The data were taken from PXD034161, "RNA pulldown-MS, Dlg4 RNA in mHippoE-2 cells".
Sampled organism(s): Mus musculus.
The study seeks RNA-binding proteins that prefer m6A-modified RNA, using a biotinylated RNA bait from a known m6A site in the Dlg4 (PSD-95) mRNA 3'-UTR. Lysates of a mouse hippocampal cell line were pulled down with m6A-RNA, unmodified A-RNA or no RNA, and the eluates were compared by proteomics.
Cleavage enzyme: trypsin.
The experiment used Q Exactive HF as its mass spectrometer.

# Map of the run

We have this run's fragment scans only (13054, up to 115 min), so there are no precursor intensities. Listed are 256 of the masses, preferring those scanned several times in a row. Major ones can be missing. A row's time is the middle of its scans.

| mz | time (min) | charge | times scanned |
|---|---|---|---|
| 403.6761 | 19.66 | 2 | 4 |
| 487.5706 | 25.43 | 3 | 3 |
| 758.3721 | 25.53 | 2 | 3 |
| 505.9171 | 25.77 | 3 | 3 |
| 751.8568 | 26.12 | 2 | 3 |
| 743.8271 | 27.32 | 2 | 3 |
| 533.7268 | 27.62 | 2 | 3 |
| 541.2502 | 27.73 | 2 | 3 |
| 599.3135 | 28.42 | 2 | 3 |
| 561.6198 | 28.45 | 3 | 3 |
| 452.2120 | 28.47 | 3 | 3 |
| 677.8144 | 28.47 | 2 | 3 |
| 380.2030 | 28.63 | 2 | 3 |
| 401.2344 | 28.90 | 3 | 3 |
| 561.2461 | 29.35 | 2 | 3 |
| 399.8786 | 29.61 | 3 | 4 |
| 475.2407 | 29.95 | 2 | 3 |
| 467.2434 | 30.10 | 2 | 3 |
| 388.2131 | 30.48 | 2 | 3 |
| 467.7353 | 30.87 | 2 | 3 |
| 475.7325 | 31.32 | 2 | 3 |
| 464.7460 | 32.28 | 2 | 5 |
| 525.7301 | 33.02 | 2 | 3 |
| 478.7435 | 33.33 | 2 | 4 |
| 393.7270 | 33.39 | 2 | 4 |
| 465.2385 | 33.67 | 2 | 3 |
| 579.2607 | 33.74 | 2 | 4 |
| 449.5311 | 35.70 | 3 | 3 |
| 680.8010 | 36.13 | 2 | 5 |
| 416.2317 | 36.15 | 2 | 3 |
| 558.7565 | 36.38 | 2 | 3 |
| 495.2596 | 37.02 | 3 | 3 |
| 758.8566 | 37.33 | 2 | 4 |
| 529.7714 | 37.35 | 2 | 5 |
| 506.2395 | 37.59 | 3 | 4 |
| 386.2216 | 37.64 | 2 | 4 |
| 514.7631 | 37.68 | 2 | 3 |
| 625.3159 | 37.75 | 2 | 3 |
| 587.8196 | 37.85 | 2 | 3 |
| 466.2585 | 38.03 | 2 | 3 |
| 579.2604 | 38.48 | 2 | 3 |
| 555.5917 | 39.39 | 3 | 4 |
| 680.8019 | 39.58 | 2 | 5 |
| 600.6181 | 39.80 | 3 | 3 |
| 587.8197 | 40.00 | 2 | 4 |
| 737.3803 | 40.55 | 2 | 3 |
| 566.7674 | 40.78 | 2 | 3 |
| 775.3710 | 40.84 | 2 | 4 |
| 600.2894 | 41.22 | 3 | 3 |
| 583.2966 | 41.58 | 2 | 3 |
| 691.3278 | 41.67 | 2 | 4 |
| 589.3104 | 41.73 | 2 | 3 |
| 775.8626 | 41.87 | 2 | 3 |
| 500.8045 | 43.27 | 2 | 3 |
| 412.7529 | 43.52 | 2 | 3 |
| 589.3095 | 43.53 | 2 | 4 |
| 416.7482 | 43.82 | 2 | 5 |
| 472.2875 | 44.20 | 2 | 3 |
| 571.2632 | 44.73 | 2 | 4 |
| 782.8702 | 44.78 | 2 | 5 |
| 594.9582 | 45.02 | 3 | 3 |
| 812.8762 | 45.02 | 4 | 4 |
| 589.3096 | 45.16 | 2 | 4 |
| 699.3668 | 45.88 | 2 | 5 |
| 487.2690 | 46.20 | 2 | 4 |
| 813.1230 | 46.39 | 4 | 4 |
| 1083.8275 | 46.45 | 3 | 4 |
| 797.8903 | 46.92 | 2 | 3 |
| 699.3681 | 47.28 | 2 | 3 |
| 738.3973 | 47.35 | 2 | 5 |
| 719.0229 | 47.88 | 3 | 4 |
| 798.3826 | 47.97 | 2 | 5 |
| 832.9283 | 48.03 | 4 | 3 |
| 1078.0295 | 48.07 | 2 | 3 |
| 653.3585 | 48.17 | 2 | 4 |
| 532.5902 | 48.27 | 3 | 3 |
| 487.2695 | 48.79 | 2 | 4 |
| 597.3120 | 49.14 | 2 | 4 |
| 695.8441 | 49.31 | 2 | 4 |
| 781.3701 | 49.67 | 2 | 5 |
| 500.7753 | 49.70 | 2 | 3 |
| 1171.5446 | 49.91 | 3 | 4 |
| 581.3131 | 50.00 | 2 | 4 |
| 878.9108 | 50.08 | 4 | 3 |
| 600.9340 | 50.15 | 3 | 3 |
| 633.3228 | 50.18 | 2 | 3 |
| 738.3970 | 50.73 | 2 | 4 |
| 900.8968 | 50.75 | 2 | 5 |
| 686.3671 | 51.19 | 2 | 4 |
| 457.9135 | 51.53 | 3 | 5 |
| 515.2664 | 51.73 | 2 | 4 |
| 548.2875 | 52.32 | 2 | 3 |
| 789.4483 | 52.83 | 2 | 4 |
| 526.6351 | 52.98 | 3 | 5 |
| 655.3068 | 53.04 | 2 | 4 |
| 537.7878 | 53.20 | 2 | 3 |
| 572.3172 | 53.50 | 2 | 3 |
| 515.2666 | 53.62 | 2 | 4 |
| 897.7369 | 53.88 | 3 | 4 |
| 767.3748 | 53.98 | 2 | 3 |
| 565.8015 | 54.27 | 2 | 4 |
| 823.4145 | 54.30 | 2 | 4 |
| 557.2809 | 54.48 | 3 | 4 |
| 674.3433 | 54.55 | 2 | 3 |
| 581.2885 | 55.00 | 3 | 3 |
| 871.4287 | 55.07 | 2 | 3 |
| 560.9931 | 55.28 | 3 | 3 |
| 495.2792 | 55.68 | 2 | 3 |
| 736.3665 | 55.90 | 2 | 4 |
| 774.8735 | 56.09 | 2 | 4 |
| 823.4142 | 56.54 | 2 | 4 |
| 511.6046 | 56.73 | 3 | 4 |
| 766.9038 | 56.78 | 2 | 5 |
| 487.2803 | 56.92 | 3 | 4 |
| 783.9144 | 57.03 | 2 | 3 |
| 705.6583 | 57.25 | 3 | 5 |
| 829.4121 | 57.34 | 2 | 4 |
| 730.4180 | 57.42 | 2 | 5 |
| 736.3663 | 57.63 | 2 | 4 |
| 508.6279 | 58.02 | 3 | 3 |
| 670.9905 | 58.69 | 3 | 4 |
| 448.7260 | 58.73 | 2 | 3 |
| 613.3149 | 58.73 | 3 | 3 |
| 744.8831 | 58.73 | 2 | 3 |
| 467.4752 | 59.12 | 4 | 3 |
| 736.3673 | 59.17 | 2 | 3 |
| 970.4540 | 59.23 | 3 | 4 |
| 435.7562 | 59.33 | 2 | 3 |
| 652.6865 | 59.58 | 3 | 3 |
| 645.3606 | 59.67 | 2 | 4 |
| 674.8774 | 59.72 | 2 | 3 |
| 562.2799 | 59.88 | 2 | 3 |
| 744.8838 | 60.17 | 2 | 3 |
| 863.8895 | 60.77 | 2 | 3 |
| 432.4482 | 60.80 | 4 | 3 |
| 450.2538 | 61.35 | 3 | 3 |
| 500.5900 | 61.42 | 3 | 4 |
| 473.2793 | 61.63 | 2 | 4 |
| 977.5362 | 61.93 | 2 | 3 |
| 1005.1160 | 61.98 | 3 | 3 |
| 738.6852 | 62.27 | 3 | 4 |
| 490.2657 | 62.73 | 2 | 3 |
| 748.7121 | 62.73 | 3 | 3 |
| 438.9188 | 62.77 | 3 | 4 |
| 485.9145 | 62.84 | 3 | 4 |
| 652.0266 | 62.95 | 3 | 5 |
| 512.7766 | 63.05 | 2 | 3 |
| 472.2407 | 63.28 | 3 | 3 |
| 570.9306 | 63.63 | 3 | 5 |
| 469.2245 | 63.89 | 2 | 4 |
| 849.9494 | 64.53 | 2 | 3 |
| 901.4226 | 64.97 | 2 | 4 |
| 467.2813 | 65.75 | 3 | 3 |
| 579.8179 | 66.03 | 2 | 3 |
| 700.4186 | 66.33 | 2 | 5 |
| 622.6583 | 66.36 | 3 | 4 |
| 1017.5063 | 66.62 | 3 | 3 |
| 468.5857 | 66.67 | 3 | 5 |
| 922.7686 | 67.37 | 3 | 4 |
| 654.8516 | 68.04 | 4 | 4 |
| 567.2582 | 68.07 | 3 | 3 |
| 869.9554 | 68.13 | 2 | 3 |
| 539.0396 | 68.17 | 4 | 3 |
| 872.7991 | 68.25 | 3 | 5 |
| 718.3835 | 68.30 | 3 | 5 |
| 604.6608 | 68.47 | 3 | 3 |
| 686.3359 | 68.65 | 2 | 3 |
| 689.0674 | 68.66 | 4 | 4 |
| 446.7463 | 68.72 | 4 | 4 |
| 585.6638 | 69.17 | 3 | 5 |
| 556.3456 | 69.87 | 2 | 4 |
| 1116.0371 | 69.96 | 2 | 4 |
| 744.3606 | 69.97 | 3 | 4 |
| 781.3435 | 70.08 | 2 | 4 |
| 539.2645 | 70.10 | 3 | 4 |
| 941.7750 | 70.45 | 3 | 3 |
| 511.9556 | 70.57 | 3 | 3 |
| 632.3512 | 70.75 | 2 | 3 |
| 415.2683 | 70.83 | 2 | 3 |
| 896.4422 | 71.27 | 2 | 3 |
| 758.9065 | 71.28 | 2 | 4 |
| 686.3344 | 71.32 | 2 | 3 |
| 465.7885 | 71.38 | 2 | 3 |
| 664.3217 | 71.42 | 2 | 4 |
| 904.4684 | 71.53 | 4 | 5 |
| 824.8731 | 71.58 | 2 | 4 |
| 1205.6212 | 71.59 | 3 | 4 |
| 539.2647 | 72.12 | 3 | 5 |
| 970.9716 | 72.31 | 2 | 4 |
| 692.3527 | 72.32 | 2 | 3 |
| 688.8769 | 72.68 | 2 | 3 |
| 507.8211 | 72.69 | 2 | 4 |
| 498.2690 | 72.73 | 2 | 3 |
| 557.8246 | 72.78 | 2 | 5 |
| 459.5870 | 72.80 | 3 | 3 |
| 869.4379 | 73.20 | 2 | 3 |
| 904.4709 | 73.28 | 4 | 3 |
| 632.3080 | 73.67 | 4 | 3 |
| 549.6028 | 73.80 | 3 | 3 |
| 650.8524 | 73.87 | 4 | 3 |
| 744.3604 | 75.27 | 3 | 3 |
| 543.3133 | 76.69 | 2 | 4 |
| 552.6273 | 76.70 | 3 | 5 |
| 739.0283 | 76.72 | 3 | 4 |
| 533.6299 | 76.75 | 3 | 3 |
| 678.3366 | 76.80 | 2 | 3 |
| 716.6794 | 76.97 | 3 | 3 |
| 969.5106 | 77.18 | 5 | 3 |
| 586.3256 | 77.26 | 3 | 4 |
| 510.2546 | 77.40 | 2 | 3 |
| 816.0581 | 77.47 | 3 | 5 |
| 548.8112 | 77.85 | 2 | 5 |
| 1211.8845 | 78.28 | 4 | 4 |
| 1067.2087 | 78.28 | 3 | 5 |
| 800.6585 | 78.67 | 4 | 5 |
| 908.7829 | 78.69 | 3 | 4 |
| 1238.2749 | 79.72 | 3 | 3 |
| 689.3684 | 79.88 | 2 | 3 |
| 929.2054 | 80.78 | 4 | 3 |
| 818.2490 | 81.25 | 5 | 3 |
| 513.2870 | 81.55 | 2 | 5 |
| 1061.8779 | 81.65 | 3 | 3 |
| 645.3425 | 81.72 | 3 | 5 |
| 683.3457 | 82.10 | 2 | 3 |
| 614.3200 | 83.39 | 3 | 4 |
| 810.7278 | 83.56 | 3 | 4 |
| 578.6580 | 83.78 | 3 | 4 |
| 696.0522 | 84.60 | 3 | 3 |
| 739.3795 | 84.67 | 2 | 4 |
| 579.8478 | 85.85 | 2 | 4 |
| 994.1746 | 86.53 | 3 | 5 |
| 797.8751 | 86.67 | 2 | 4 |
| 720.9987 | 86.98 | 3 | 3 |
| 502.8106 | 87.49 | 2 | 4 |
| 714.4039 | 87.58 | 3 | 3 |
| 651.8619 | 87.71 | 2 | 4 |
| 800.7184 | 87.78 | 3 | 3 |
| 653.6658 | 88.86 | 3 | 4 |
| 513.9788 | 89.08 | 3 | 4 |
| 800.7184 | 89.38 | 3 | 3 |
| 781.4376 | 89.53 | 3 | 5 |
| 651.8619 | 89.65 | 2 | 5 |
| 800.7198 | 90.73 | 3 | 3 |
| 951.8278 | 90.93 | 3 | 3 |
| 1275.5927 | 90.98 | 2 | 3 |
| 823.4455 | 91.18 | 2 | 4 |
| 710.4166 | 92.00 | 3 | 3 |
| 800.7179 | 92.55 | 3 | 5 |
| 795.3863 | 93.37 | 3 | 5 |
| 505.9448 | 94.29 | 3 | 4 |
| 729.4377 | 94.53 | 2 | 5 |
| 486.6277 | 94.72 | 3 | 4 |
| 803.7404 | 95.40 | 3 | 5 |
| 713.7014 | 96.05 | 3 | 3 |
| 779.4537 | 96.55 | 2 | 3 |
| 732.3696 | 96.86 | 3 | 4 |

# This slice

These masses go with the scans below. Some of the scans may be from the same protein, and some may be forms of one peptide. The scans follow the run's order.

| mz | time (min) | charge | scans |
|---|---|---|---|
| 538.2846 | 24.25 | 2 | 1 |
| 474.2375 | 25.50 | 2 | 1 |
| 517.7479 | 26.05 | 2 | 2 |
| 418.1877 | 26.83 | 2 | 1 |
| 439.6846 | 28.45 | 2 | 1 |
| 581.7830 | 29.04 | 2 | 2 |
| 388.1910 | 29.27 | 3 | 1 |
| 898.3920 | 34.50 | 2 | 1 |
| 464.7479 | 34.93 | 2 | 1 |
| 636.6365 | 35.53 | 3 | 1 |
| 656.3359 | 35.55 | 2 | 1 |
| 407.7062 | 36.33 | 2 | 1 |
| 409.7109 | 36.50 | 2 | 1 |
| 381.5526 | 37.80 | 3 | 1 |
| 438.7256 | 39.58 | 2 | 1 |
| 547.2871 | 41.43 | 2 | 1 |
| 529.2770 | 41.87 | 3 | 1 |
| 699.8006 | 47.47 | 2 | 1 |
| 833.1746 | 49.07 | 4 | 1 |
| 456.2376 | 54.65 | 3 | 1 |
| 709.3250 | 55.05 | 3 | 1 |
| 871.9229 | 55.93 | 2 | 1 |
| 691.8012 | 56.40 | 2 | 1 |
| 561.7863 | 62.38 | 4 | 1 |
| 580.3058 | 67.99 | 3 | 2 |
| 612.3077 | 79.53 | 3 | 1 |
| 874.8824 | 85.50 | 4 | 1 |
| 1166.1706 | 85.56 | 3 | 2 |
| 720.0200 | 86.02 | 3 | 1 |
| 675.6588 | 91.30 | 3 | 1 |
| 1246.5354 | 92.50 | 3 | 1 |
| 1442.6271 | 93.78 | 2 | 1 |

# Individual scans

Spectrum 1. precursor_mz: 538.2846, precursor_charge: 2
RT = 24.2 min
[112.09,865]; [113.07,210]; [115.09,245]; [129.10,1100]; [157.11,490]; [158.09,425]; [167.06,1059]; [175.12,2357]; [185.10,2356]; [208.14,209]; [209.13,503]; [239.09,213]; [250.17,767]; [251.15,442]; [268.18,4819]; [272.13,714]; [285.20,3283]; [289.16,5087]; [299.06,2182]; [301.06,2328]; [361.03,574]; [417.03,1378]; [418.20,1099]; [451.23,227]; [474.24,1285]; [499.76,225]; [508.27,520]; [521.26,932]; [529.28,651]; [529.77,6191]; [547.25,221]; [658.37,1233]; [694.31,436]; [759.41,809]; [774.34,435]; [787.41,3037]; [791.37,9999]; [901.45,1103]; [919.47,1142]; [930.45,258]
Peptide call: KRPFEENR 99%
From: Heterogeneous nuclear ribonucleoprotein U-like protein 1 (Hnrnpul1, Q8VDM6)
Peak assignments: y6 = 791.37, precursor-NH3(2+) = 529.77, y2 = 289.16, b2-NH3 = 268.18, b2 = 285.20, b6 = 787.41, y1 = 175.12, y7(2+) = 474.24, b5 = 658.37, b7 = 901.45, y3 = 418.20, immonium R-NH3 = 112.09, a6 = 759.41, y2-NH3 = 272.13, precursor-H2O(2+) = 529.28, y1-H2O = 157.11, y5 = 694.31, y6-NH3 = 774.34, y1-NH3 = 158.09, y7-NH3 = 930.45, b7(2+) = 451.23, y4 = 547.25

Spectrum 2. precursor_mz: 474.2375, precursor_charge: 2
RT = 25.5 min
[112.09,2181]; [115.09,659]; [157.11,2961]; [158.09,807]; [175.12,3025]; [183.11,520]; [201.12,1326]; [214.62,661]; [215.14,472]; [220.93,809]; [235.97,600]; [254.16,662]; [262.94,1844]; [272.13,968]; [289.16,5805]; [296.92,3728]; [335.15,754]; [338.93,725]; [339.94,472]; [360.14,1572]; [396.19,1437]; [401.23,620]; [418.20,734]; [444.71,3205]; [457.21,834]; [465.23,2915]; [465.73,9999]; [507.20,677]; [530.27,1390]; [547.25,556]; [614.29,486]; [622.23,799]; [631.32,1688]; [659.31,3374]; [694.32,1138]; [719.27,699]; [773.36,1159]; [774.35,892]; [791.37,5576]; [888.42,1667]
Against scan 1, this peptide measures about 128.09 Da lighter. The peaks in common include that scan's y1, y2, y3, y4, y5 and y6. Shifted by that mass: scan 1's b5 to 530.27 (b4 here), b6 to 659.31 (b5 here), b7 to 773.36 (b6 here).
Peptide call: RPFEENR 99%
From: Heterogeneous nuclear ribonucleoprotein U-like protein 1 (Hnrnpul1, Q8VDM6)
Peak assignments: precursor-NH3(2+) = 465.73, y2 = 289.16, y6 = 791.37, b5 = 659.31, y1 = 175.12, y1-H2O = 157.11, precursor-H2O(2+) = 465.23, immonium R-NH3 = 112.09, a5 = 631.32, y6(2+) = 396.19, b4 = 530.27, b6 = 773.36, y5 = 694.32, y2-NH3 = 272.13, y6-NH3 = 774.35, y1-NH3 = 158.09, y3 = 418.20, b2 = 254.16, b3 = 401.23, y4 = 547.25

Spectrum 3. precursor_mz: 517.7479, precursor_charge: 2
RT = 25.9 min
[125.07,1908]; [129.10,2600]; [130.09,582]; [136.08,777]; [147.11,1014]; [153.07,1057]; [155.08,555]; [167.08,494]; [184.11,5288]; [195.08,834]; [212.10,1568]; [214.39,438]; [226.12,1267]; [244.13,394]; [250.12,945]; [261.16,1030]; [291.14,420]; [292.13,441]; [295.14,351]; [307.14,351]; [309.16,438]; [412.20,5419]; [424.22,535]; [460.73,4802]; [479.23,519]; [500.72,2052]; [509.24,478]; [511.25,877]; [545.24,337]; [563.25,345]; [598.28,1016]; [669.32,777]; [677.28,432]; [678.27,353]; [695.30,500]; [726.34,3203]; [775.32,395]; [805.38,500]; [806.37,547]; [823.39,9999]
Peptide call: NPPGASSYNK 99%
From: Heterogeneous nuclear ribonucleoprotein U-like protein 1 (Hnrnpul1, Q8VDM6)
Peak assignments: y8 = 823.39, y8(2+) = 412.20, a2 = 184.11, y9(2+) = 460.73, y7 = 726.34, y1-H2O = 129.10, b2 = 212.10, PGA internal = 226.12, y2 = 261.16, y5 = 598.28, y1 = 147.11, y4 = 511.25, b2-NH3 = 195.08, immonium Y = 136.08, y6 = 669.32, y1-NH3 = 130.09, PG internal = 155.08, y8-NH3 = 806.37, y3 = 424.22, y8-H2O = 805.38, precursor-NH3(2+) = 509.24, b3-NH3 = 292.13, b3 = 309.16, b3-H2O = 291.14, y2-NH3 = 244.13, PGASSY internal = 563.25

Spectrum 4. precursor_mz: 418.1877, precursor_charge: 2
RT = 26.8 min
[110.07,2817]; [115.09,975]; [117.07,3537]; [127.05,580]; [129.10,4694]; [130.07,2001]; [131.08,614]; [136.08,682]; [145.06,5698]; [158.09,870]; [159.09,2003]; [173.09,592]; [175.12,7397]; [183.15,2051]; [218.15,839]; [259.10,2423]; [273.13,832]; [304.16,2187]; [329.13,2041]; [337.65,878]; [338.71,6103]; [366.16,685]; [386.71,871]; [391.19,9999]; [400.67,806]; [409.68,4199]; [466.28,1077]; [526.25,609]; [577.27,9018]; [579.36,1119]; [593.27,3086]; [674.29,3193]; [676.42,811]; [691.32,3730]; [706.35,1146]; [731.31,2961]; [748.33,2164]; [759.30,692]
Peptide call: SGNWSER 99%
From: DENN domain-containing protein 2B (Dennd2b, Q924W7)
Peak assignments: y3 = 391.19, y4 = 577.27, y1 = 175.12, b2 = 145.06, precursor-NH3(2+) = 409.68, y5 = 691.32, a2 = 117.07, y5-NH3 = 674.29, y6-NH3 = 731.31, b3 = 259.10, y2 = 304.16, y6 = 748.33, immonium W = 159.09, y5-NH3(2+) = 337.65, y1-NH3 = 158.09, y6-NH3(2+) = 366.16, b2-H2O = 127.05

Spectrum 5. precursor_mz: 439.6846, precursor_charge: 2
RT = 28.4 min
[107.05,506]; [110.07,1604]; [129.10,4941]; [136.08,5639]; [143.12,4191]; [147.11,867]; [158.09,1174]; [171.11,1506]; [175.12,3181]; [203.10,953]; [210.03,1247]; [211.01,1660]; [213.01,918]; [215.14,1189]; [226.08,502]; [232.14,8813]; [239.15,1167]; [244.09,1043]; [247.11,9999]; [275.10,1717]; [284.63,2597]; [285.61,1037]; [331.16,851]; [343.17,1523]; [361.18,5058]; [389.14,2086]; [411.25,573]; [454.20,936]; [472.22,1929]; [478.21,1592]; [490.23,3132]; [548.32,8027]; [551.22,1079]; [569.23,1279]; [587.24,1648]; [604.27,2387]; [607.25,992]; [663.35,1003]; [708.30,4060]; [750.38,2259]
Peptide call: [Gln->pyro-Glu]-QYNEEGR 99%
From: Heterogeneous nuclear ribonucleoprotein U-like protein 1 (Hnrnpul1, Q8VDM6)
Peak assignments: a2 = 247.11, y2 = 232.14, immonium Y = 136.08, y3 = 361.18, y1 = 175.12, y4 = 490.23, y5 = 604.27, b3 = 389.14, y4-H2O = 472.22, b2 = 275.10, y5-NH3 = 587.24, y3-H2O = 343.17, y1-NH3 = 158.09, NE internal = 244.09, NE-H2O internal = 226.08
Probably co-isolated: KSDPYLR (2+), giving b3 = 331.16, y4 = 548.32, y5 = 663.35, y6 = 750.38

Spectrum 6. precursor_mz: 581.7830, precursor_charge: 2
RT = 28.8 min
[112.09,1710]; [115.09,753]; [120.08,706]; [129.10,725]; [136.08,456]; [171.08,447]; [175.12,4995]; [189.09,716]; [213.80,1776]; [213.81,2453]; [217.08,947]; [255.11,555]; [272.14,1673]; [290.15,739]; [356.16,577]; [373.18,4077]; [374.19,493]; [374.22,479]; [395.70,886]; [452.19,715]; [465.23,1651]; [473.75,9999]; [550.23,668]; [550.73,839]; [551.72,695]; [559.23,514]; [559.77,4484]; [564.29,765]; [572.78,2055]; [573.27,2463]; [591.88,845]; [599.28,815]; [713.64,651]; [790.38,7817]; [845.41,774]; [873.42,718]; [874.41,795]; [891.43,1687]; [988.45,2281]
Peptide call: TDRPQ[Deamidated]FQNR 90%
From: Heterogeneous nuclear ribonucleoprotein U-like protein 1 (Hnrnpul1, Q8VDM6)
Peak assignments: y7(2+) = 473.75, y6 = 790.38, y1 = 175.12, b3 = 373.18, precursor-NH3(2+) = 573.27, b8 = 988.45, precursor-H2O(2+) = 572.78, immonium R-NH3 = 112.09, y2-NH3 = 272.14, y7-NH3(2+) = 465.23, b2 = 217.08, y6(2+) = 395.70, b5 = 599.28, b7 = 874.41, y4 = 564.29, a2 = 189.09, immonium F = 120.08, b3-NH3 = 356.16

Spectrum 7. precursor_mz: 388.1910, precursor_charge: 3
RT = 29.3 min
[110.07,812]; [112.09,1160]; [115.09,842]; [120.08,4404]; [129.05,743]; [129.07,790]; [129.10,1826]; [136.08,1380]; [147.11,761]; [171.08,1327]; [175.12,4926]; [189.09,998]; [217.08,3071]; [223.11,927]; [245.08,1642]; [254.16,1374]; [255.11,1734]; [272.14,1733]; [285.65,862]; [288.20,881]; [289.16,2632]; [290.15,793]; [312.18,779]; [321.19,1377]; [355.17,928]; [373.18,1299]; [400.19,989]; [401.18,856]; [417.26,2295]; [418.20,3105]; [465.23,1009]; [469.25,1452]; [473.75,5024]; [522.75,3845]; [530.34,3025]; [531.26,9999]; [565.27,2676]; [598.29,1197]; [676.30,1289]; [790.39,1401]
Same neutral mass as scan 6, in a different charge state and at about the same time. A modification may sit on another residue here, which would move the fragments between the two sites. The peaks in common include scan 6's b2, b3, y1, y6 and y7(2+).
Peptide call: TDRPQFQ[Deamidated]NR 55% / TDRPQFQN[Deamidated]R 40%
From: Heterogeneous nuclear ribonucleoprotein U-like protein 1 (Hnrnpul1, Q8VDM6)
Peak assignments (first sequence): y8(2+) = 531.26, y7(2+) = 473.75, y1 = 175.12, immonium F = 120.08, y8-NH3(2+) = 522.75, y3 = 418.20, b2 = 217.08, y4 = 565.27, y2 = 289.16, y2-NH3 = 272.14, y6 = 790.39, RP internal = 254.16, b3 = 373.18, y5-NH3 = 676.30, b5 = 598.29, immonium R-NH3 = 112.09, y7-NH3(2+) = 465.23, a2 = 189.09, y3-H2O = 400.19, b3-H2O = 355.17, y3-NH3 = 401.18

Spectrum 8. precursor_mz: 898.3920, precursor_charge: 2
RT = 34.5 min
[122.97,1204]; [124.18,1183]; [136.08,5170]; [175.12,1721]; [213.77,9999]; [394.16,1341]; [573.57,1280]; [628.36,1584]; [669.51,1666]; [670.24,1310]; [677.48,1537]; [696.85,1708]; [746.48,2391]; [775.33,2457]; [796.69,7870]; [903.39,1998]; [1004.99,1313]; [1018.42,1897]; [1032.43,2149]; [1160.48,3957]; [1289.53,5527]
Peptide call: ETYIEQEQGENANDR 99%
From: Exosome complex exonuclease RRP44 (Dis3, Q9CSH3)
Peak assignments: y11 = 1289.53, immonium Y = 136.08, y10 = 1160.48, y7 = 775.33, y9 = 1032.43, y8 = 903.39, y1 = 175.12, b3 = 394.16

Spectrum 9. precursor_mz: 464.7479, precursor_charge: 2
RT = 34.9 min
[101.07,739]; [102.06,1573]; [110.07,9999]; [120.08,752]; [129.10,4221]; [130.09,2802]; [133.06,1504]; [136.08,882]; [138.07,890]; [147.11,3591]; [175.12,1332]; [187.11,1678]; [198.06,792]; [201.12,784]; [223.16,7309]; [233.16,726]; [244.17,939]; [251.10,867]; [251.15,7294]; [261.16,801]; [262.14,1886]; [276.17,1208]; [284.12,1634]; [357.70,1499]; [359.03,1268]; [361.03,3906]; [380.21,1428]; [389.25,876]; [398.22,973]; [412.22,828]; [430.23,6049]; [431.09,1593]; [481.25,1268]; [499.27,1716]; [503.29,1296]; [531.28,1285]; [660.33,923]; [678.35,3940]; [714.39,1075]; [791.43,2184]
Peptide call: HLFTPADK 99%
From: Exosome complex exonuclease RRP44 (Dis3, Q9CSH3)
Peak assignments: immonium H = 110.07, a2 = 223.16, b2 = 251.15, y4 = 430.23, y1-H2O = 129.10, y6 = 678.35, y1 = 147.11, y1-NH3 = 130.09, y7 = 791.43, y2 = 262.14, b4 = 499.27, PAD internal = 284.12, b3-H2O = 380.21, y5 = 531.28, b4-H2O = 481.25, b3 = 398.22, y6-H2O = 660.33, y4-H2O = 412.22, LF internal = 261.16, immonium F = 120.08, LF-CO internal = 233.16

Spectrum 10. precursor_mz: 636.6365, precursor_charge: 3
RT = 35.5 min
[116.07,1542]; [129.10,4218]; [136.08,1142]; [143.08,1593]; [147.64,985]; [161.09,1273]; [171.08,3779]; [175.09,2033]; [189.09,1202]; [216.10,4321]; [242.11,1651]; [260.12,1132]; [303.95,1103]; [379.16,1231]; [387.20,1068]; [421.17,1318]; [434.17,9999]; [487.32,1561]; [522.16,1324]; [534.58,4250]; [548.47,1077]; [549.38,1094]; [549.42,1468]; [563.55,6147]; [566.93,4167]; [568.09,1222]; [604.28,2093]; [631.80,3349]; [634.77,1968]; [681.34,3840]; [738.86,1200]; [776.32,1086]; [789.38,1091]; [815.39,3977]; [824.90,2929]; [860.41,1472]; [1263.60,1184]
Peptide call: STAATDVN[Deamidated]GFKPSGSENPK 85%
From: OTU domain-containing protein 4 (Otud4, B2RRE7)
Peak assignments: y1-H2O = 129.10, y8 = 815.39, y13(2+) = 681.34, b2-H2O = 171.08, y12(2+) = 631.80, y16(2+) = 824.90, b3-H2O = 242.11, y17(2+) = 860.41, a2 = 161.09, b2 = 189.09, y14(2+) = 738.86, b3 = 260.12, y15(2+) = 789.38

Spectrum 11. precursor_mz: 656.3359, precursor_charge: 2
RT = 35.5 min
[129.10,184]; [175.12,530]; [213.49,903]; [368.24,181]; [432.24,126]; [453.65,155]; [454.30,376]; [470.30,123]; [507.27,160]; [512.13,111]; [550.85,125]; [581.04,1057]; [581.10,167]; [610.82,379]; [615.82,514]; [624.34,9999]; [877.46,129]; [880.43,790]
Peptide call: KM[Oxidation]RPFEGFQR 90%
From: Heterogeneous nuclear ribonucleoprotein U-like protein 1 (Hnrnpul1, Q8VDM6)
Peak assignments: precursor-CH4SO(2+) = 624.34, y7 = 880.43, y1 = 175.12, b3-CH4SO = 368.24, y4 = 507.27, b3 = 432.24

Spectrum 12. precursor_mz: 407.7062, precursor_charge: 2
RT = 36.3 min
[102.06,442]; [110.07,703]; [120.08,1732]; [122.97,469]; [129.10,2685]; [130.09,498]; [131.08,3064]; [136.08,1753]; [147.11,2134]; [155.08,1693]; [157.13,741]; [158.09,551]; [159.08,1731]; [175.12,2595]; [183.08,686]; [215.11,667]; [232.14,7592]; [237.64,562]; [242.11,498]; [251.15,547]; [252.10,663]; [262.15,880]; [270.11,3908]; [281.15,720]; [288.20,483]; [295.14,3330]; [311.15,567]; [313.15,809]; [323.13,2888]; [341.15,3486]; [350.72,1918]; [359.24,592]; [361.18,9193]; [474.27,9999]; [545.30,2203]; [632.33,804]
Peptide call: [Gln->pyro-Glu]-QASALEGR 99%
From: Exosome complex exonuclease RRP44 (Dis3, Q9CSH3)
Peak assignments: y4 = 474.27, y3 = 361.18, y2 = 232.14, b3 = 270.11, b4 = 341.15, AS-CO internal = 131.08, b4-H2O = 323.13, y1 = 175.12, y5 = 545.30, AS internal = 159.08, a2 = 155.08, a4 = 313.15, y6 = 632.33, b2 = 183.08, y2-NH3 = 215.11, b3-H2O = 252.10, y4(2+) = 237.64, y1-NH3 = 158.09, a3 = 242.11, immonium E = 102.06

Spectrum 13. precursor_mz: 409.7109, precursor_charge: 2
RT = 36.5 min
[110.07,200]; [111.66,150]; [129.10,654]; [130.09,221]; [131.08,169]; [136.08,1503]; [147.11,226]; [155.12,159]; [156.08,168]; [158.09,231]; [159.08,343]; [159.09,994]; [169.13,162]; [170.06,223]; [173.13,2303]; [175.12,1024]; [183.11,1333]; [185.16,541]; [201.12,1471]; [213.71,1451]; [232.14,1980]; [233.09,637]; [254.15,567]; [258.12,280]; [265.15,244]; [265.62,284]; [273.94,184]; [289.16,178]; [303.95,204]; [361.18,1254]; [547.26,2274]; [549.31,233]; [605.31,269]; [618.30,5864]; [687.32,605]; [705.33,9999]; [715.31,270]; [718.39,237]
Peptide call: ISAWEGR 99%
From: DENN domain-containing protein 2B (Dennd2b, Q924W7)
Peak assignments: y6 = 705.33, y5 = 618.30, a2 = 173.13, y4 = 547.26, y2 = 232.14, b2 = 201.12, b2-H2O = 183.11, y3 = 361.18, y1 = 175.12, immonium W = 159.09, y6-H2O = 687.32, b3-H2O = 254.15, SA internal = 159.08, y4-NH3(2+) = 265.62, AW internal = 258.12, y1-NH3 = 158.09, SA-CO internal = 131.08

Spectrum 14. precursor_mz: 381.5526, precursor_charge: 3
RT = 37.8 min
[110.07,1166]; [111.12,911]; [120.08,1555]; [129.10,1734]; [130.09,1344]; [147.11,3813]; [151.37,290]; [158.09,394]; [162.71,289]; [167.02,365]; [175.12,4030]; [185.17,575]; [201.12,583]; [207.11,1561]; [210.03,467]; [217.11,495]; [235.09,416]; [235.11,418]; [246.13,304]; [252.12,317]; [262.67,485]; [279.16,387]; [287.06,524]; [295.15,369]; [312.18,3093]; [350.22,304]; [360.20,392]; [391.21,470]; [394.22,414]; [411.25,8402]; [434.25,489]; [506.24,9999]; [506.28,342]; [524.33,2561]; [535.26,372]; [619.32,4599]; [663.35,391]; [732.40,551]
Peptide call: RYADIIVHR 99%
From: Exosome complex exonuclease RRP44 (Dis3, Q9CSH3)
Peak assignments: b4 = 506.24, y3 = 411.25, b5 = 619.32, y1 = 175.12, y2 = 312.18, y4 = 524.33, YA-CO internal = 207.11, immonium H = 110.07, b6 = 732.40, y4(2+) = 262.67, b3 = 391.21, YA internal = 235.11, y3-NH3 = 394.22, y1-NH3 = 158.09, y2-NH3 = 295.15, IVH internal = 350.22

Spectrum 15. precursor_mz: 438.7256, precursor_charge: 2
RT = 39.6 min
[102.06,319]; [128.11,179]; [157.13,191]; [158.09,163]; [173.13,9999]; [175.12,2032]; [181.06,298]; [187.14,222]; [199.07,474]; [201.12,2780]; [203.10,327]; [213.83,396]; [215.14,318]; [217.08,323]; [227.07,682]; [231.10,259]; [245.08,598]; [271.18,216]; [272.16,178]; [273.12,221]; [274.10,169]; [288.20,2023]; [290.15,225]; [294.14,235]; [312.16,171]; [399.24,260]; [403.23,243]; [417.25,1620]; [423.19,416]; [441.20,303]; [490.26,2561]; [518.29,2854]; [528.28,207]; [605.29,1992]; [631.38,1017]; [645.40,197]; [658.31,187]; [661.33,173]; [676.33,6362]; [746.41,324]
Peptide call: SLADSLDR 99%
From: Exosome complex exonuclease RRP44 (Dis3, Q9CSH3)
Peak assignments: a2 = 173.13, y6 = 676.33, b2 = 201.12, y4 = 490.26, y1 = 175.12, y5 = 605.29, y3 = 403.23, y5-H2O(2+) = 294.14, y2 = 290.15, y2-NH3 = 273.12, y6-H2O = 658.31, b3 = 272.16, ADS internal = 274.10, y1-NH3 = 158.09

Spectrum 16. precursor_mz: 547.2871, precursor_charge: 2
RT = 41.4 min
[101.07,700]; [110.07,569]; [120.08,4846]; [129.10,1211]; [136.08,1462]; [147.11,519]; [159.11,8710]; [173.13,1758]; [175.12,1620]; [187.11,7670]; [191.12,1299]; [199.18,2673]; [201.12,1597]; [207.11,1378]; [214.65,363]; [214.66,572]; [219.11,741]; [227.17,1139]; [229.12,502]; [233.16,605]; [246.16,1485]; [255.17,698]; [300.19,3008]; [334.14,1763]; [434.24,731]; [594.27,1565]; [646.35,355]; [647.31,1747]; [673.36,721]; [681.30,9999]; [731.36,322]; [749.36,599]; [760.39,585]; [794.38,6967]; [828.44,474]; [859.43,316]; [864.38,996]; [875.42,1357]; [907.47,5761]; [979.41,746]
Peptide call: SVLLSC[Carbamidomethyl]TGTR 99%
From: DENN domain-containing protein 2B (Dennd2b, Q924W7)
Peak assignments: y6 = 681.30, a2 = 159.11, b2 = 187.11, y7 = 794.38, y8 = 907.47, b3 = 300.19, LL-CO internal = 199.18, LS-CO internal = 173.13, y1 = 175.12, LS internal = 201.12, y5 = 594.27, LL internal = 227.17, y4 = 434.24
Probably co-isolated: FADLSEAANR (2+), giving b2 = 219.11, b3 = 334.14, y6 = 647.31, y7 = 760.39, y8 = 875.42

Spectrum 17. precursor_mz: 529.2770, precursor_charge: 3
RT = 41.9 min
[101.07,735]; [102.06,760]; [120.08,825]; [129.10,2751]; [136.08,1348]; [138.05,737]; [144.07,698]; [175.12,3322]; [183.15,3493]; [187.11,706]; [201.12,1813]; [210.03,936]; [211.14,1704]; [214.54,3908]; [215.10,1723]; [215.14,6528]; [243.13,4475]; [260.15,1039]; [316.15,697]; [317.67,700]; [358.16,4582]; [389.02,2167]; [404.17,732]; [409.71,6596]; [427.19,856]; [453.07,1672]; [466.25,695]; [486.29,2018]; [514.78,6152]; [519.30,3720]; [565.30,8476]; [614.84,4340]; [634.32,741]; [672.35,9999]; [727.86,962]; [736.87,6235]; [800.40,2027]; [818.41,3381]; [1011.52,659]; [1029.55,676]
Peptide call: IEDVTPIPSDSTRR 99%
From: Small ribosomal subunit protein uS11 (Rps14, P62264)
Peak assignments: y12(2+) = 672.35, y10(2+) = 565.30, y7(2+) = 409.71, a2 = 215.14, y13(2+) = 736.87, y9(2+) = 514.78, b3 = 358.16, b2 = 243.13, y11(2+) = 614.84, y4 = 519.30, PI-CO internal = 183.15, y7 = 818.41, y1 = 175.12, y7-H2O = 800.40, VT internal = 201.12, DV internal = 215.10, PI internal = 211.14, y4(2+) = 260.15, y13-H2O(2+) = 727.86, immonium E = 102.06, y5 = 634.32, DV-CO internal = 187.11, y5(2+) = 317.67, DVT internal = 316.15, y8(2+) = 466.25, y9-NH3 = 1011.52

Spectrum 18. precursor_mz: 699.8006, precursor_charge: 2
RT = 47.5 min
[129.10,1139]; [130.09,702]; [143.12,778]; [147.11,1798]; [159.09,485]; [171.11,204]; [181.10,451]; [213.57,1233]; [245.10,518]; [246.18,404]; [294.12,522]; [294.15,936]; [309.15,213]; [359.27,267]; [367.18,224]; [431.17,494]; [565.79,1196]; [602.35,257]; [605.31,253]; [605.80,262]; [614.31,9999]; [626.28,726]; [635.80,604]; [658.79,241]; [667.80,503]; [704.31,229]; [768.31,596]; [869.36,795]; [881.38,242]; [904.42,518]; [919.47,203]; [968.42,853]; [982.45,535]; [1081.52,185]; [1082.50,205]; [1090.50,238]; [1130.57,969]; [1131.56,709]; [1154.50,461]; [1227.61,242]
Peptide call: M[Oxidation]PWSITEEDM[Oxidation]K 99%
From: Exosome complex exonuclease RRP44 (Dis3, Q9CSH3)
Peak assignments: y1 = 147.11, y1-H2O = 129.10, y2 = 294.15, y8 = 968.42, y10(2+) = 626.28, y1-NH3 = 130.09, y6 = 768.31, b2 = 245.10, y8-CH4SO = 904.42, precursor-CH4SO(2+) = 667.80, b3 = 431.17, immonium W = 159.09, y9 = 1154.50, b2-CH4SO = 181.10, y7 = 881.38, y9-CH4SO = 1090.50, y6-CH4SO = 704.31, b3-CH4SO = 367.18
Probably co-isolated: GLPPNTTDQDLVK (2+), giving b2 = 171.11, y2 = 246.18, y3 = 359.27, y5 = 602.35, y8 = 919.47, y10 = 1130.57, y11 = 1227.61

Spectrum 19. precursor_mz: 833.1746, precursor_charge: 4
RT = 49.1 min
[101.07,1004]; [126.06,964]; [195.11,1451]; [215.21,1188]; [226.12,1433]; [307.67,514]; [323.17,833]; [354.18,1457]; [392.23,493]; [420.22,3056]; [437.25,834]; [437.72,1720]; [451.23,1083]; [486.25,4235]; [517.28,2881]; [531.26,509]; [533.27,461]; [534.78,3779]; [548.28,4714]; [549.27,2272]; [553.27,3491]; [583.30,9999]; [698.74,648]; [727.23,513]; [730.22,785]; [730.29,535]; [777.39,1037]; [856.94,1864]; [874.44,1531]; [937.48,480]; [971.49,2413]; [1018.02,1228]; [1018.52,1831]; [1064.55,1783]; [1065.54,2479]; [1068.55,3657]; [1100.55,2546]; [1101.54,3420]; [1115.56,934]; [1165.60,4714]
Peptide call: APQQQPPPQQPPPPQPPPQQPPPPPSYSPAR as its M+1 isotope 60% / APQQQPPPQQPPPPQ[Deamidated]PPPQQPPPPPSYSPAR 15%
From: Heterogeneous nuclear ribonucleoprotein U-like protein 1 (Hnrnpul1, Q8VDM6), if the peptide is right
Peak assignments (first sequence): y11(2+) = 583.30, PPPQQ internal = 548.28, y11 = 1165.60, y9(2+) = 486.25, y10(2+) = 534.78, y10 = 1068.55, b5 = 553.27, QPPP internal = 420.22, PPPPQ internal = 517.28, b10 = 1100.55, y9 = 971.49, y16(2+) = 856.94, y19(2+) iso1 = 1018.52, y8(2+) = 437.72, y8 = 874.44, PQQ internal = 354.18, PP internal = 195.11, PQ internal = 226.12, y19(2+) = 1018.02, QQPP internal = 451.23, y7 = 777.39, immonium Q = 101.07, QPP internal = 323.17

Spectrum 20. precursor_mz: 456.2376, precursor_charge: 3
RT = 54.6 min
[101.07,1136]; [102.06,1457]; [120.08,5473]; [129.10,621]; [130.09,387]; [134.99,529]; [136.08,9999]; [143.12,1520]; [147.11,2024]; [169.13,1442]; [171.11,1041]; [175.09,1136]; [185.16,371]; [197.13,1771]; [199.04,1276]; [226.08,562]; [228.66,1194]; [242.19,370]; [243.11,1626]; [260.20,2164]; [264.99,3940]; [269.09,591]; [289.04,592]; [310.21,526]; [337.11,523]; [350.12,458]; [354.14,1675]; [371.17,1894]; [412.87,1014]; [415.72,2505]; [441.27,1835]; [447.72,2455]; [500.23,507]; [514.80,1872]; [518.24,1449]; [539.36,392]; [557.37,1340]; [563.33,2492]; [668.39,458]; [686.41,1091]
Peptide call: QNQFYETPVIK 99%
From: Heterogeneous nuclear ribonucleoprotein U-like protein 1 (Hnrnpul1, Q8VDM6)
Peak assignments: immonium Y = 136.08, immonium F = 120.08, y2 = 260.20, y1 = 147.11, b3 = 371.17, PV internal = 197.13, b3-NH3 = 354.14, b2 = 243.11, immonium E = 102.06, b4 = 518.24, PV-CO internal = 169.13, y5 = 557.37, y4(2+) = 228.66, a1 = 101.07, y6 = 686.41, y1-H2O = 129.10, b2-NH3 = 226.08, PVI internal = 310.21, b4-H2O = 500.23, y6-H2O = 668.39, y5-H2O = 539.36, y1-NH3 = 130.09, y2-H2O = 242.19

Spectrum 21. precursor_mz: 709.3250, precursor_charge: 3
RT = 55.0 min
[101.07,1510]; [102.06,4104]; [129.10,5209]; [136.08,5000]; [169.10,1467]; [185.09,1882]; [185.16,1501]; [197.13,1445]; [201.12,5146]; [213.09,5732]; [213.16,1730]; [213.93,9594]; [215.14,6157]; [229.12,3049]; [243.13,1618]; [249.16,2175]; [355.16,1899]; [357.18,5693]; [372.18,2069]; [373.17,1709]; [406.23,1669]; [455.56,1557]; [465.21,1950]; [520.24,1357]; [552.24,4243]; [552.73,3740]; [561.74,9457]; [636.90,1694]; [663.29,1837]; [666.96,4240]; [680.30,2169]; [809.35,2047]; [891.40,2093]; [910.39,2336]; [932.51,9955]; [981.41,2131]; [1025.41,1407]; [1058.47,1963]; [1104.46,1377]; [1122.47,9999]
Peptide call: VEQYLEELPDTEQSGM[Oxidation]NK 99%
From: DENN domain-containing protein 2B (Dennd2b, Q924W7)
Peak assignments: y10 = 1122.47, y10(2+) = 561.74, LE-CO internal = 215.14, PD internal = 213.09, b3 = 357.18, y1-H2O = 129.10, a2 = 201.12, immonium Y = 136.08, y5 = 552.24, immonium E = 102.06, y10-H2O(2+) = 552.73, b2 = 229.12, y8 = 910.39, y6 = 680.30, b7 = 891.40, LEE internal = 372.18, y7 = 809.35, y10-CH4SO = 1058.47, y4 = 465.21, PD-CO internal = 185.09, LE internal = 243.13, immonium Q = 101.07, y9 = 1025.41, y10-H2O = 1104.46, b4 = 520.24

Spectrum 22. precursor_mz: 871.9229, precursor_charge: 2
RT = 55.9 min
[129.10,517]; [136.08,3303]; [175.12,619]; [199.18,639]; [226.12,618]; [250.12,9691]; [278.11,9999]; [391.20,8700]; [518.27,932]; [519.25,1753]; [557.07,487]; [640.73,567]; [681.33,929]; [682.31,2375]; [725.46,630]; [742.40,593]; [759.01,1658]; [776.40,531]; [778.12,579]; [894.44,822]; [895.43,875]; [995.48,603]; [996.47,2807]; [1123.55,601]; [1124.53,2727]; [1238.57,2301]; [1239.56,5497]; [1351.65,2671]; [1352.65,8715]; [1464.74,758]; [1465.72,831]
Peptide call: NYILDQTNVYGSAQ[Deamidated]R 80% / NYILDQTN[Deamidated]VYGSAQR 10%
From: Heterogeneous nuclear ribonucleoprotein U-like protein 1 (Hnrnpul1, Q8VDM6)
Peak assignments (first sequence): b2 = 278.11, a2 = 250.12, y12 = 1352.65, b3 = 391.20, y11 = 1239.56, immonium Y = 136.08, y9 = 996.47, y10 = 1124.53, y6 = 682.31, y5 = 519.25, y8 = 895.43, y13 = 1465.72, y1 = 175.12

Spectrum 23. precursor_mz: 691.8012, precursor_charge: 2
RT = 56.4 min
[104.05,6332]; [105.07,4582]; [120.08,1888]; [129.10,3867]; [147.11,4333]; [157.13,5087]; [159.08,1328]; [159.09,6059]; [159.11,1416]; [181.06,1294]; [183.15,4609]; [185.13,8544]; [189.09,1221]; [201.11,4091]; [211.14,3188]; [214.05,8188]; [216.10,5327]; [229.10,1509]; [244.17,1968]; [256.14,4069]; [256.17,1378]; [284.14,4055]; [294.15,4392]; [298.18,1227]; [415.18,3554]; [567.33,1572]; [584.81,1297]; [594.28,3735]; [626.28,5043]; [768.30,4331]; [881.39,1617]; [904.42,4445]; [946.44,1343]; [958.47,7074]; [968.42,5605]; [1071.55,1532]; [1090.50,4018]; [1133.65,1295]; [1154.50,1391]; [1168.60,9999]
Compared with scan 18, this peptide measures about 16.00 Da lighter. Recurring here: that scan's y1, y2, y6, y7, y8, y9 and y10(2+). Moved by the same mass: that scan's b2 to 229.10, b3 to 415.18.
Peptide call: MPWSITEEDM[Oxidation]K 99%
From: Exosome complex exonuclease RRP44 (Dis3, Q9CSH3)
Peak assignments: immonium M = 104.05, immonium W = 159.09, y8 = 968.42, y10(2+) = 626.28, y2 = 294.15, y1 = 147.11, y6 = 768.30, a2 = 201.11, y9-CH4SO = 1090.50, y1-H2O = 129.10, y10-CH4SO(2+) = 594.28, b3 = 415.18, y7 = 881.39, b2 = 229.10, y9 = 1154.50

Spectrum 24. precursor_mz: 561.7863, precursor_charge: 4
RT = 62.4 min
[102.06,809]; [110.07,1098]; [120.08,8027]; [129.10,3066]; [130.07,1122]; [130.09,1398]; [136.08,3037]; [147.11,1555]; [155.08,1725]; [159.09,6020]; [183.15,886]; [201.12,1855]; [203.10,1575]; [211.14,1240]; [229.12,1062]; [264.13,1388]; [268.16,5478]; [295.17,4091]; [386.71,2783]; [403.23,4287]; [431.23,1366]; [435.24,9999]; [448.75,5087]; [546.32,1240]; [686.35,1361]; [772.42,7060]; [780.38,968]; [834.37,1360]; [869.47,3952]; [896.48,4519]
Peptide call: TEM[Oxidation]KQEAPPSFLPPEASQLK 90%
From: Heterogeneous nuclear ribonucleoprotein U-like protein 1 (Hnrnpul1, Q8VDM6)
Peak assignments: y8(2+) = 435.24, immonium F = 120.08, y7 = 772.42, y8 = 869.47, y1-H2O = 129.10, y7(2+) = 386.71, a2 = 203.10, y1 = 147.11, y1-NH3 = 130.09, b7 = 834.37, LP internal = 211.14, y5 = 546.32, LP-CO internal = 183.15, immonium E = 102.06

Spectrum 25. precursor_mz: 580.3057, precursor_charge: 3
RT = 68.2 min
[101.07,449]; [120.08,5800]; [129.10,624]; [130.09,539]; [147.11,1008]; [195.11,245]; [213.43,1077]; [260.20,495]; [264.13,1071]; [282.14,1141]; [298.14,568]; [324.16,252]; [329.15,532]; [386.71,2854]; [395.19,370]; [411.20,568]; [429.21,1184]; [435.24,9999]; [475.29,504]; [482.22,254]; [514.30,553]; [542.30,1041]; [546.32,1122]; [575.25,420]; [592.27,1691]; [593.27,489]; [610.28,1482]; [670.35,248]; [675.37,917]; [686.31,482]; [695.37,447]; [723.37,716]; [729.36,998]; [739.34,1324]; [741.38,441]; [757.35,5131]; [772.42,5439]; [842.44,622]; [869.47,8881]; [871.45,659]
Relative to scan 24, the neutral mass is about 505.22 Da lighter. The peaks in common include scan 24's y1, y5, y7, y7(2+), y8 and y8(2+). Shifted by that mass: that scan's b7 to 329.15 (b3 here).
Peptide call: QEAPPSFLPPEASQLK 99%
From: Heterogeneous nuclear ribonucleoprotein U-like protein 1 (Hnrnpul1, Q8VDM6)
Peak assignments: y8(2+) = 435.24, y8 = 869.47, immonium F = 120.08, y7 = 772.42, b7 = 757.35, y7(2+) = 386.71, b6-H2O = 592.27, b6 = 610.28, b7-H2O = 739.34, PPSF internal = 429.21, PPS internal = 282.14, y5 = 546.32, PPS-H2O internal = 264.13, PPSFL internal = 542.30, y1 = 147.11, a7 = 729.36, y6 = 675.37, y1-H2O = 129.10, EAP internal = 298.14, y1-NH3 = 130.09, b3 = 329.15, y4 = 475.29, y2 = 260.20, a1 = 101.07, EAPP internal = 395.19, PPEAS internal = 482.22, PPE internal = 324.16, PP internal = 195.11

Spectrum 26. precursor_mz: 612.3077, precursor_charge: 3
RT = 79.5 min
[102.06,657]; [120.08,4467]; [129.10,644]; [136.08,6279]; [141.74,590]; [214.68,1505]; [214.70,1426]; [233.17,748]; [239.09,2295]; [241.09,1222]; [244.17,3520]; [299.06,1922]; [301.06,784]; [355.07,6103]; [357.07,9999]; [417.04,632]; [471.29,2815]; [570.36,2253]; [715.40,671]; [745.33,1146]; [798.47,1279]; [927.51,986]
Peptide call: STLEENAYEDIVGGLPK 90%
From: DENN domain-containing protein 2B (Dennd2b, Q924W7)
Peak assignments: immonium Y = 136.08, y2 = 244.17, y5 = 471.29, y6 = 570.36, y8 = 798.47, b7 = 745.33, y9 = 927.51, immonium E = 102.06, y1-H2O = 129.10

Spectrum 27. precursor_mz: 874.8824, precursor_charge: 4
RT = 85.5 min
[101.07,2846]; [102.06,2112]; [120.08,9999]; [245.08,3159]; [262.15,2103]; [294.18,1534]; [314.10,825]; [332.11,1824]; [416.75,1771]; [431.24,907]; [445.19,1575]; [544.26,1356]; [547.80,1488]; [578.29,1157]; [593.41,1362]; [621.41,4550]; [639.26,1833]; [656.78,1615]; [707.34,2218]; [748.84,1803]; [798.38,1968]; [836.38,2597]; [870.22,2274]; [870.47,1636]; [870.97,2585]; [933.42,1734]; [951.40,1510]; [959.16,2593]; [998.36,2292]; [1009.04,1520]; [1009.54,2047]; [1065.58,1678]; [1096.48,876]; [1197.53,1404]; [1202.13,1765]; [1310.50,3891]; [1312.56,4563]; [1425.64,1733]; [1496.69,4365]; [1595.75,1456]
Peptide call: SPQPPAEEDEDDFDDTLVAIDTYNC[Carbamidomethyl]DLHFK 90%
From: Heterogeneous nuclear ribonucleoprotein U-like protein 1 (Hnrnpul1, Q8VDM6)
Peak assignments: immonium F = 120.08, y10 = 1312.56, y12 = 1496.69, b12 = 1310.50, ED internal = 245.08, immonium Q = 101.07, b8 = 836.38, b7 = 707.34, immonium E = 102.06, y13(2+) = 798.38, PPAEED internal = 639.26, DDT internal = 332.11, y12(2+) = 748.84, y7 = 933.42, y11 = 1425.64, y10(2+) = 656.78, DDTL internal = 445.19, y2 = 294.18, b9 = 951.40, y13 = 1595.75, y9 = 1197.53, b6 = 578.29, y3 = 431.24, y8 = 1096.48, DDT-H2O internal = 314.10

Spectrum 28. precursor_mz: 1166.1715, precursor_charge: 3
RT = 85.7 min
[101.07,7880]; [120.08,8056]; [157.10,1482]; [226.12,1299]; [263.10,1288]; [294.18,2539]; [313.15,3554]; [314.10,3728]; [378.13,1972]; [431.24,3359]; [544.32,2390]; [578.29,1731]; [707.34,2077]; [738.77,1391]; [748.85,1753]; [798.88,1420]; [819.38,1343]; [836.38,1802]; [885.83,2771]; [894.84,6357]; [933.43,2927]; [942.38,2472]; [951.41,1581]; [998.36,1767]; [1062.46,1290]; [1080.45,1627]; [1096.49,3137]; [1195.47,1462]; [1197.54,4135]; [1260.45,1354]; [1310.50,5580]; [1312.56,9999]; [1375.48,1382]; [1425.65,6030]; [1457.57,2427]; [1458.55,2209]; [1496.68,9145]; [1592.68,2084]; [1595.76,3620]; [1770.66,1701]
Same neutral mass as scan 27, in a different charge state and at about the same time. Recurring here: scan 27's y7, y8, y9, y10, y11, y12, y12(2+) and y13.
Peptide call: SPQPPAEEDEDDFDDTLVAIDTYNC[Carbamidomethyl]DLHFK 60% / PSQPPAEEDEDDFDDTLVAIDTYNC[Carbamidomethyl]DLHFK 40%
From: Heterogeneous nuclear ribonucleoprotein U-like protein 1 (Hnrnpul1, Q8VDM6), if the peptide is right
Peak assignments (first sequence): y10 = 1312.56, y12 = 1496.68, immonium F = 120.08, immonium Q = 101.07, y11 = 1425.65, b12 = 1310.50, y9 = 1197.54, y13 = 1595.76, b3 = 313.15, y3 = 431.24, y8 = 1096.49, y7 = 933.43, y2 = 294.18, b13 = 1457.57, y4 = 544.32, y27(2+) = 1592.68, b7 = 707.34, DDF internal = 378.13, b8 = 836.38, y12(2+) = 748.85, b6 = 578.29, b16-H2O = 1770.66, b10 = 1080.45, b9 = 951.41, a2 = 157.10, b11 = 1195.47, y6 = 819.38, PQ internal = 226.12, DF internal = 263.10

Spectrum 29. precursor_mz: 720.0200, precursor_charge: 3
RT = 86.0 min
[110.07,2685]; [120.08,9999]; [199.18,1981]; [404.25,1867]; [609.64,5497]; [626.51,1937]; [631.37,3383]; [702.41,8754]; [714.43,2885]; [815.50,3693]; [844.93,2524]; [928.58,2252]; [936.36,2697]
Peptide call: ETNSM[Oxidation]VEEFM[Oxidation]LLANISVAK 90%
From: Exosome complex exonuclease RRP44 (Dis3, Q9CSH3)
Peak assignments: immonium F = 120.08, y7 = 702.41, y8 = 815.50, y6 = 631.37, b8 = 936.36, y9 = 928.58, y4 = 404.25

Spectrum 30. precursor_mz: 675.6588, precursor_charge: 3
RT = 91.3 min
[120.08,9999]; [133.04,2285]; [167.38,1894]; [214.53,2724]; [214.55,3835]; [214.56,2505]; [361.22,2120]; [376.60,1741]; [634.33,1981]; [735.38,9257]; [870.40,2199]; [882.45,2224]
Peptide call: LEHVDFEC[Carbamidomethyl]LFTC[Carbamidomethyl]LSVR 90%
From: DENN domain-containing protein 2B (Dennd2b, Q924W7)
Peak assignments: immonium F = 120.08, y6 = 735.38, immonium C(cam) = 133.04, y7 = 882.45, b7 = 870.40, y3 = 361.22, y5 = 634.33

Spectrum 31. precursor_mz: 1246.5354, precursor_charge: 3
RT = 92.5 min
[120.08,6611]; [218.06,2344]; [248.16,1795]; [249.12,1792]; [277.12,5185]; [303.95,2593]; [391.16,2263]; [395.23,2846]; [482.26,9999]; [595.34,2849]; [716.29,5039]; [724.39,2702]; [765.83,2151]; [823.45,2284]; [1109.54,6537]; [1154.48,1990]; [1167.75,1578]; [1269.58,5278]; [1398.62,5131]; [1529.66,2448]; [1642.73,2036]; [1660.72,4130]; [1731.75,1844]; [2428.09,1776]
Peptide call: FENYGDKFAENDVIGC[Carbamidomethyl]FADFEC[Carbamidomethyl]GNDVELSFTK 90%
From: Heterogeneous nuclear ribonucleoprotein U-like protein 1 (Hnrnpul1, Q8VDM6)
Peak assignments: y4 = 482.26, immonium F = 120.08, y10 = 1109.54, y11 = 1269.58, b2 = 277.12, y12 = 1398.62, y14 = 1660.72, y5 = 595.34, y3 = 395.23, y6 = 724.39, b13 = 1529.66, GC[Carbamidomethyl] internal = 218.06, y7 = 823.45, b3 = 391.16, b14 = 1642.73, y15 = 1731.75, y2 = 248.16, a2 = 249.12

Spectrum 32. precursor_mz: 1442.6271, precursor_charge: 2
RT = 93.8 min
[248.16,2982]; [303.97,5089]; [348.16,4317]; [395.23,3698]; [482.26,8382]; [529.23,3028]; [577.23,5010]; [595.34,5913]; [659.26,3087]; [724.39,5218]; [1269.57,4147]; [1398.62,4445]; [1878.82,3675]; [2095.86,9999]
Against scan 31, the neutral mass is about 853.34 Da lighter. Recurring here: scan 31's y2, y3, y4, y5, y6, y11 and y12.
Peptide call: FAENDVIGC[Carbamidomethyl]FADFEC[Carbamidomethyl]GNDVELSFTK 90%
From: Heterogeneous nuclear ribonucleoprotein U-like protein 1 (Hnrnpul1, Q8VDM6)
Peak assignments: y18 = 2095.86, y4 = 482.26, y5 = 595.34, y6 = 724.39, b5 = 577.23, y12 = 1398.62, b3 = 348.16, y11 = 1269.57, y3 = 395.23, y16 = 1878.82, b6-NH3 = 659.26, y2 = 248.16

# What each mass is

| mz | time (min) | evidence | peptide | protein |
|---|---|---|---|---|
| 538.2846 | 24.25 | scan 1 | KRPFEENR | Hnrnpul1 |
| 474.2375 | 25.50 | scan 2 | RPFEENR | Hnrnpul1 |
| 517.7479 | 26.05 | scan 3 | NPPGASSYNK | Hnrnpul1 |
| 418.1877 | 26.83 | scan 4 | SGNWSER | Dennd2b |
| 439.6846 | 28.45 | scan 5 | [Gln->pyro-Glu]-QYNEEGR | Hnrnpul1 |
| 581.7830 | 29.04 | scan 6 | TDRPQ[Deamidated]FQNR | Hnrnpul1 |
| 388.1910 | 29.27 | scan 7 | TDRPQFQ[Deamidated]NR (site uncertain) | Hnrnpul1 |
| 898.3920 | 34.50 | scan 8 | ETYIEQEQGENANDR | Dis3 |
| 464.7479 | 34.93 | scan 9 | HLFTPADK | Dis3 |
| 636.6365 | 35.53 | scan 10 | STAATDVN[Deamidated]GFKPSGSENPK | Otud4 |
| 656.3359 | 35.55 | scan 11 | KM[Oxidation]RPFEGFQR | Hnrnpul1 |
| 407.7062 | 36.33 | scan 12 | [Gln->pyro-Glu]-QASALEGR | Dis3 |
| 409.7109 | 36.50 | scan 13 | ISAWEGR | Dennd2b |
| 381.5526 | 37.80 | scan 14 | RYADIIVHR | Dis3 |
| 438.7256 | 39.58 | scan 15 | SLADSLDR | Dis3 |
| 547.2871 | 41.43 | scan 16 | SVLLSC[Carbamidomethyl]TGTR | Dennd2b |
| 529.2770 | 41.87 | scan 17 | IEDVTPIPSDSTRR | Rps14 |
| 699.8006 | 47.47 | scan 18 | M[Oxidation]PWSITEEDM[Oxidation]K | Dis3 |
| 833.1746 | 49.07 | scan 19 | APQQQPPPQQPPPPQPPPQQPPPPPSYSPAR as its M+1 isotope (uncertain) | Hnrnpul1, if the peptide is right |
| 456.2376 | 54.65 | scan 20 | QNQFYETPVIK | Hnrnpul1 |
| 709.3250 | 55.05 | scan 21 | VEQYLEELPDTEQSGM[Oxidation]NK | Dennd2b |
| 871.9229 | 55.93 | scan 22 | NYILDQTNVYGSAQ[Deamidated]R (site uncertain) | Hnrnpul1 |
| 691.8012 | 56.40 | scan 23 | MPWSITEEDM[Oxidation]K | Dis3 |
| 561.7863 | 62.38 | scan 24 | TEM[Oxidation]KQEAPPSFLPPEASQLK | Hnrnpul1 |
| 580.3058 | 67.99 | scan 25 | QEAPPSFLPPEASQLK | Hnrnpul1 |
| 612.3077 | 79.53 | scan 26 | STLEENAYEDIVGGLPK | Dennd2b |
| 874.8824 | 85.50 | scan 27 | SPQPPAEEDEDDFDDTLVAIDTYNC[Carbamidomethyl]DLHFK | Hnrnpul1 |
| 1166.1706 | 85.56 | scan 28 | SPQPPAEEDEDDFDDTLVAIDTYNC[Carbamidomethyl]DLHFK (uncertain) | Hnrnpul1, if the peptide is right |
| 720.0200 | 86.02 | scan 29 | ETNSM[Oxidation]VEEFM[Oxidation]LLANISVAK | Dis3 |
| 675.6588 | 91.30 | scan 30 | LEHVDFEC[Carbamidomethyl]LFTC[Carbamidomethyl]LSVR | Dennd2b |
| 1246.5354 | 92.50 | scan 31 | FENYGDKFAENDVIGC[Carbamidomethyl]FADFEC[Carbamidomethyl]GNDVELSFTK | Hnrnpul1 |
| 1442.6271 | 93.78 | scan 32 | FAENDVIGC[Carbamidomethyl]FADFEC[Carbamidomethyl]GNDVELSFTK | Hnrnpul1 |

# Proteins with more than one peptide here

- Scans 1, 2, 3, 5, 6, 7, 11, 20, 22, 24, 25, 27, 31 and 32: 13 peptides of Heterogeneous nuclear ribonucleoprotein U-like protein 1 (Hnrnpul1, Q8VDM6). These scans cover residues 107-117, 144-180, 195-224, 317-348, 502-516, 518-527, 594-600 and 725-734 of its 859 residues. Scans 19 and 28 may belong here too.
- Scans 4, 13, 16, 21, 26 and 30: 6 peptides of DENN domain-containing protein 2B (Dennd2b, Q924W7). These scans cover residues 146-155, 165-171, 478-494, 552-558, 866-881 and 1101-1118 of its 1134 residues.
- Scans 8, 9, 12, 14, 15, 18, 23 and 29: 7 peptides of Exosome complex exonuclease RRP44 (Dis3, Q9CSH3). These scans cover residues 130-144, 371-378, 389-396, 455-465, 658-676, 720-727 and 781-789 of its 958 residues.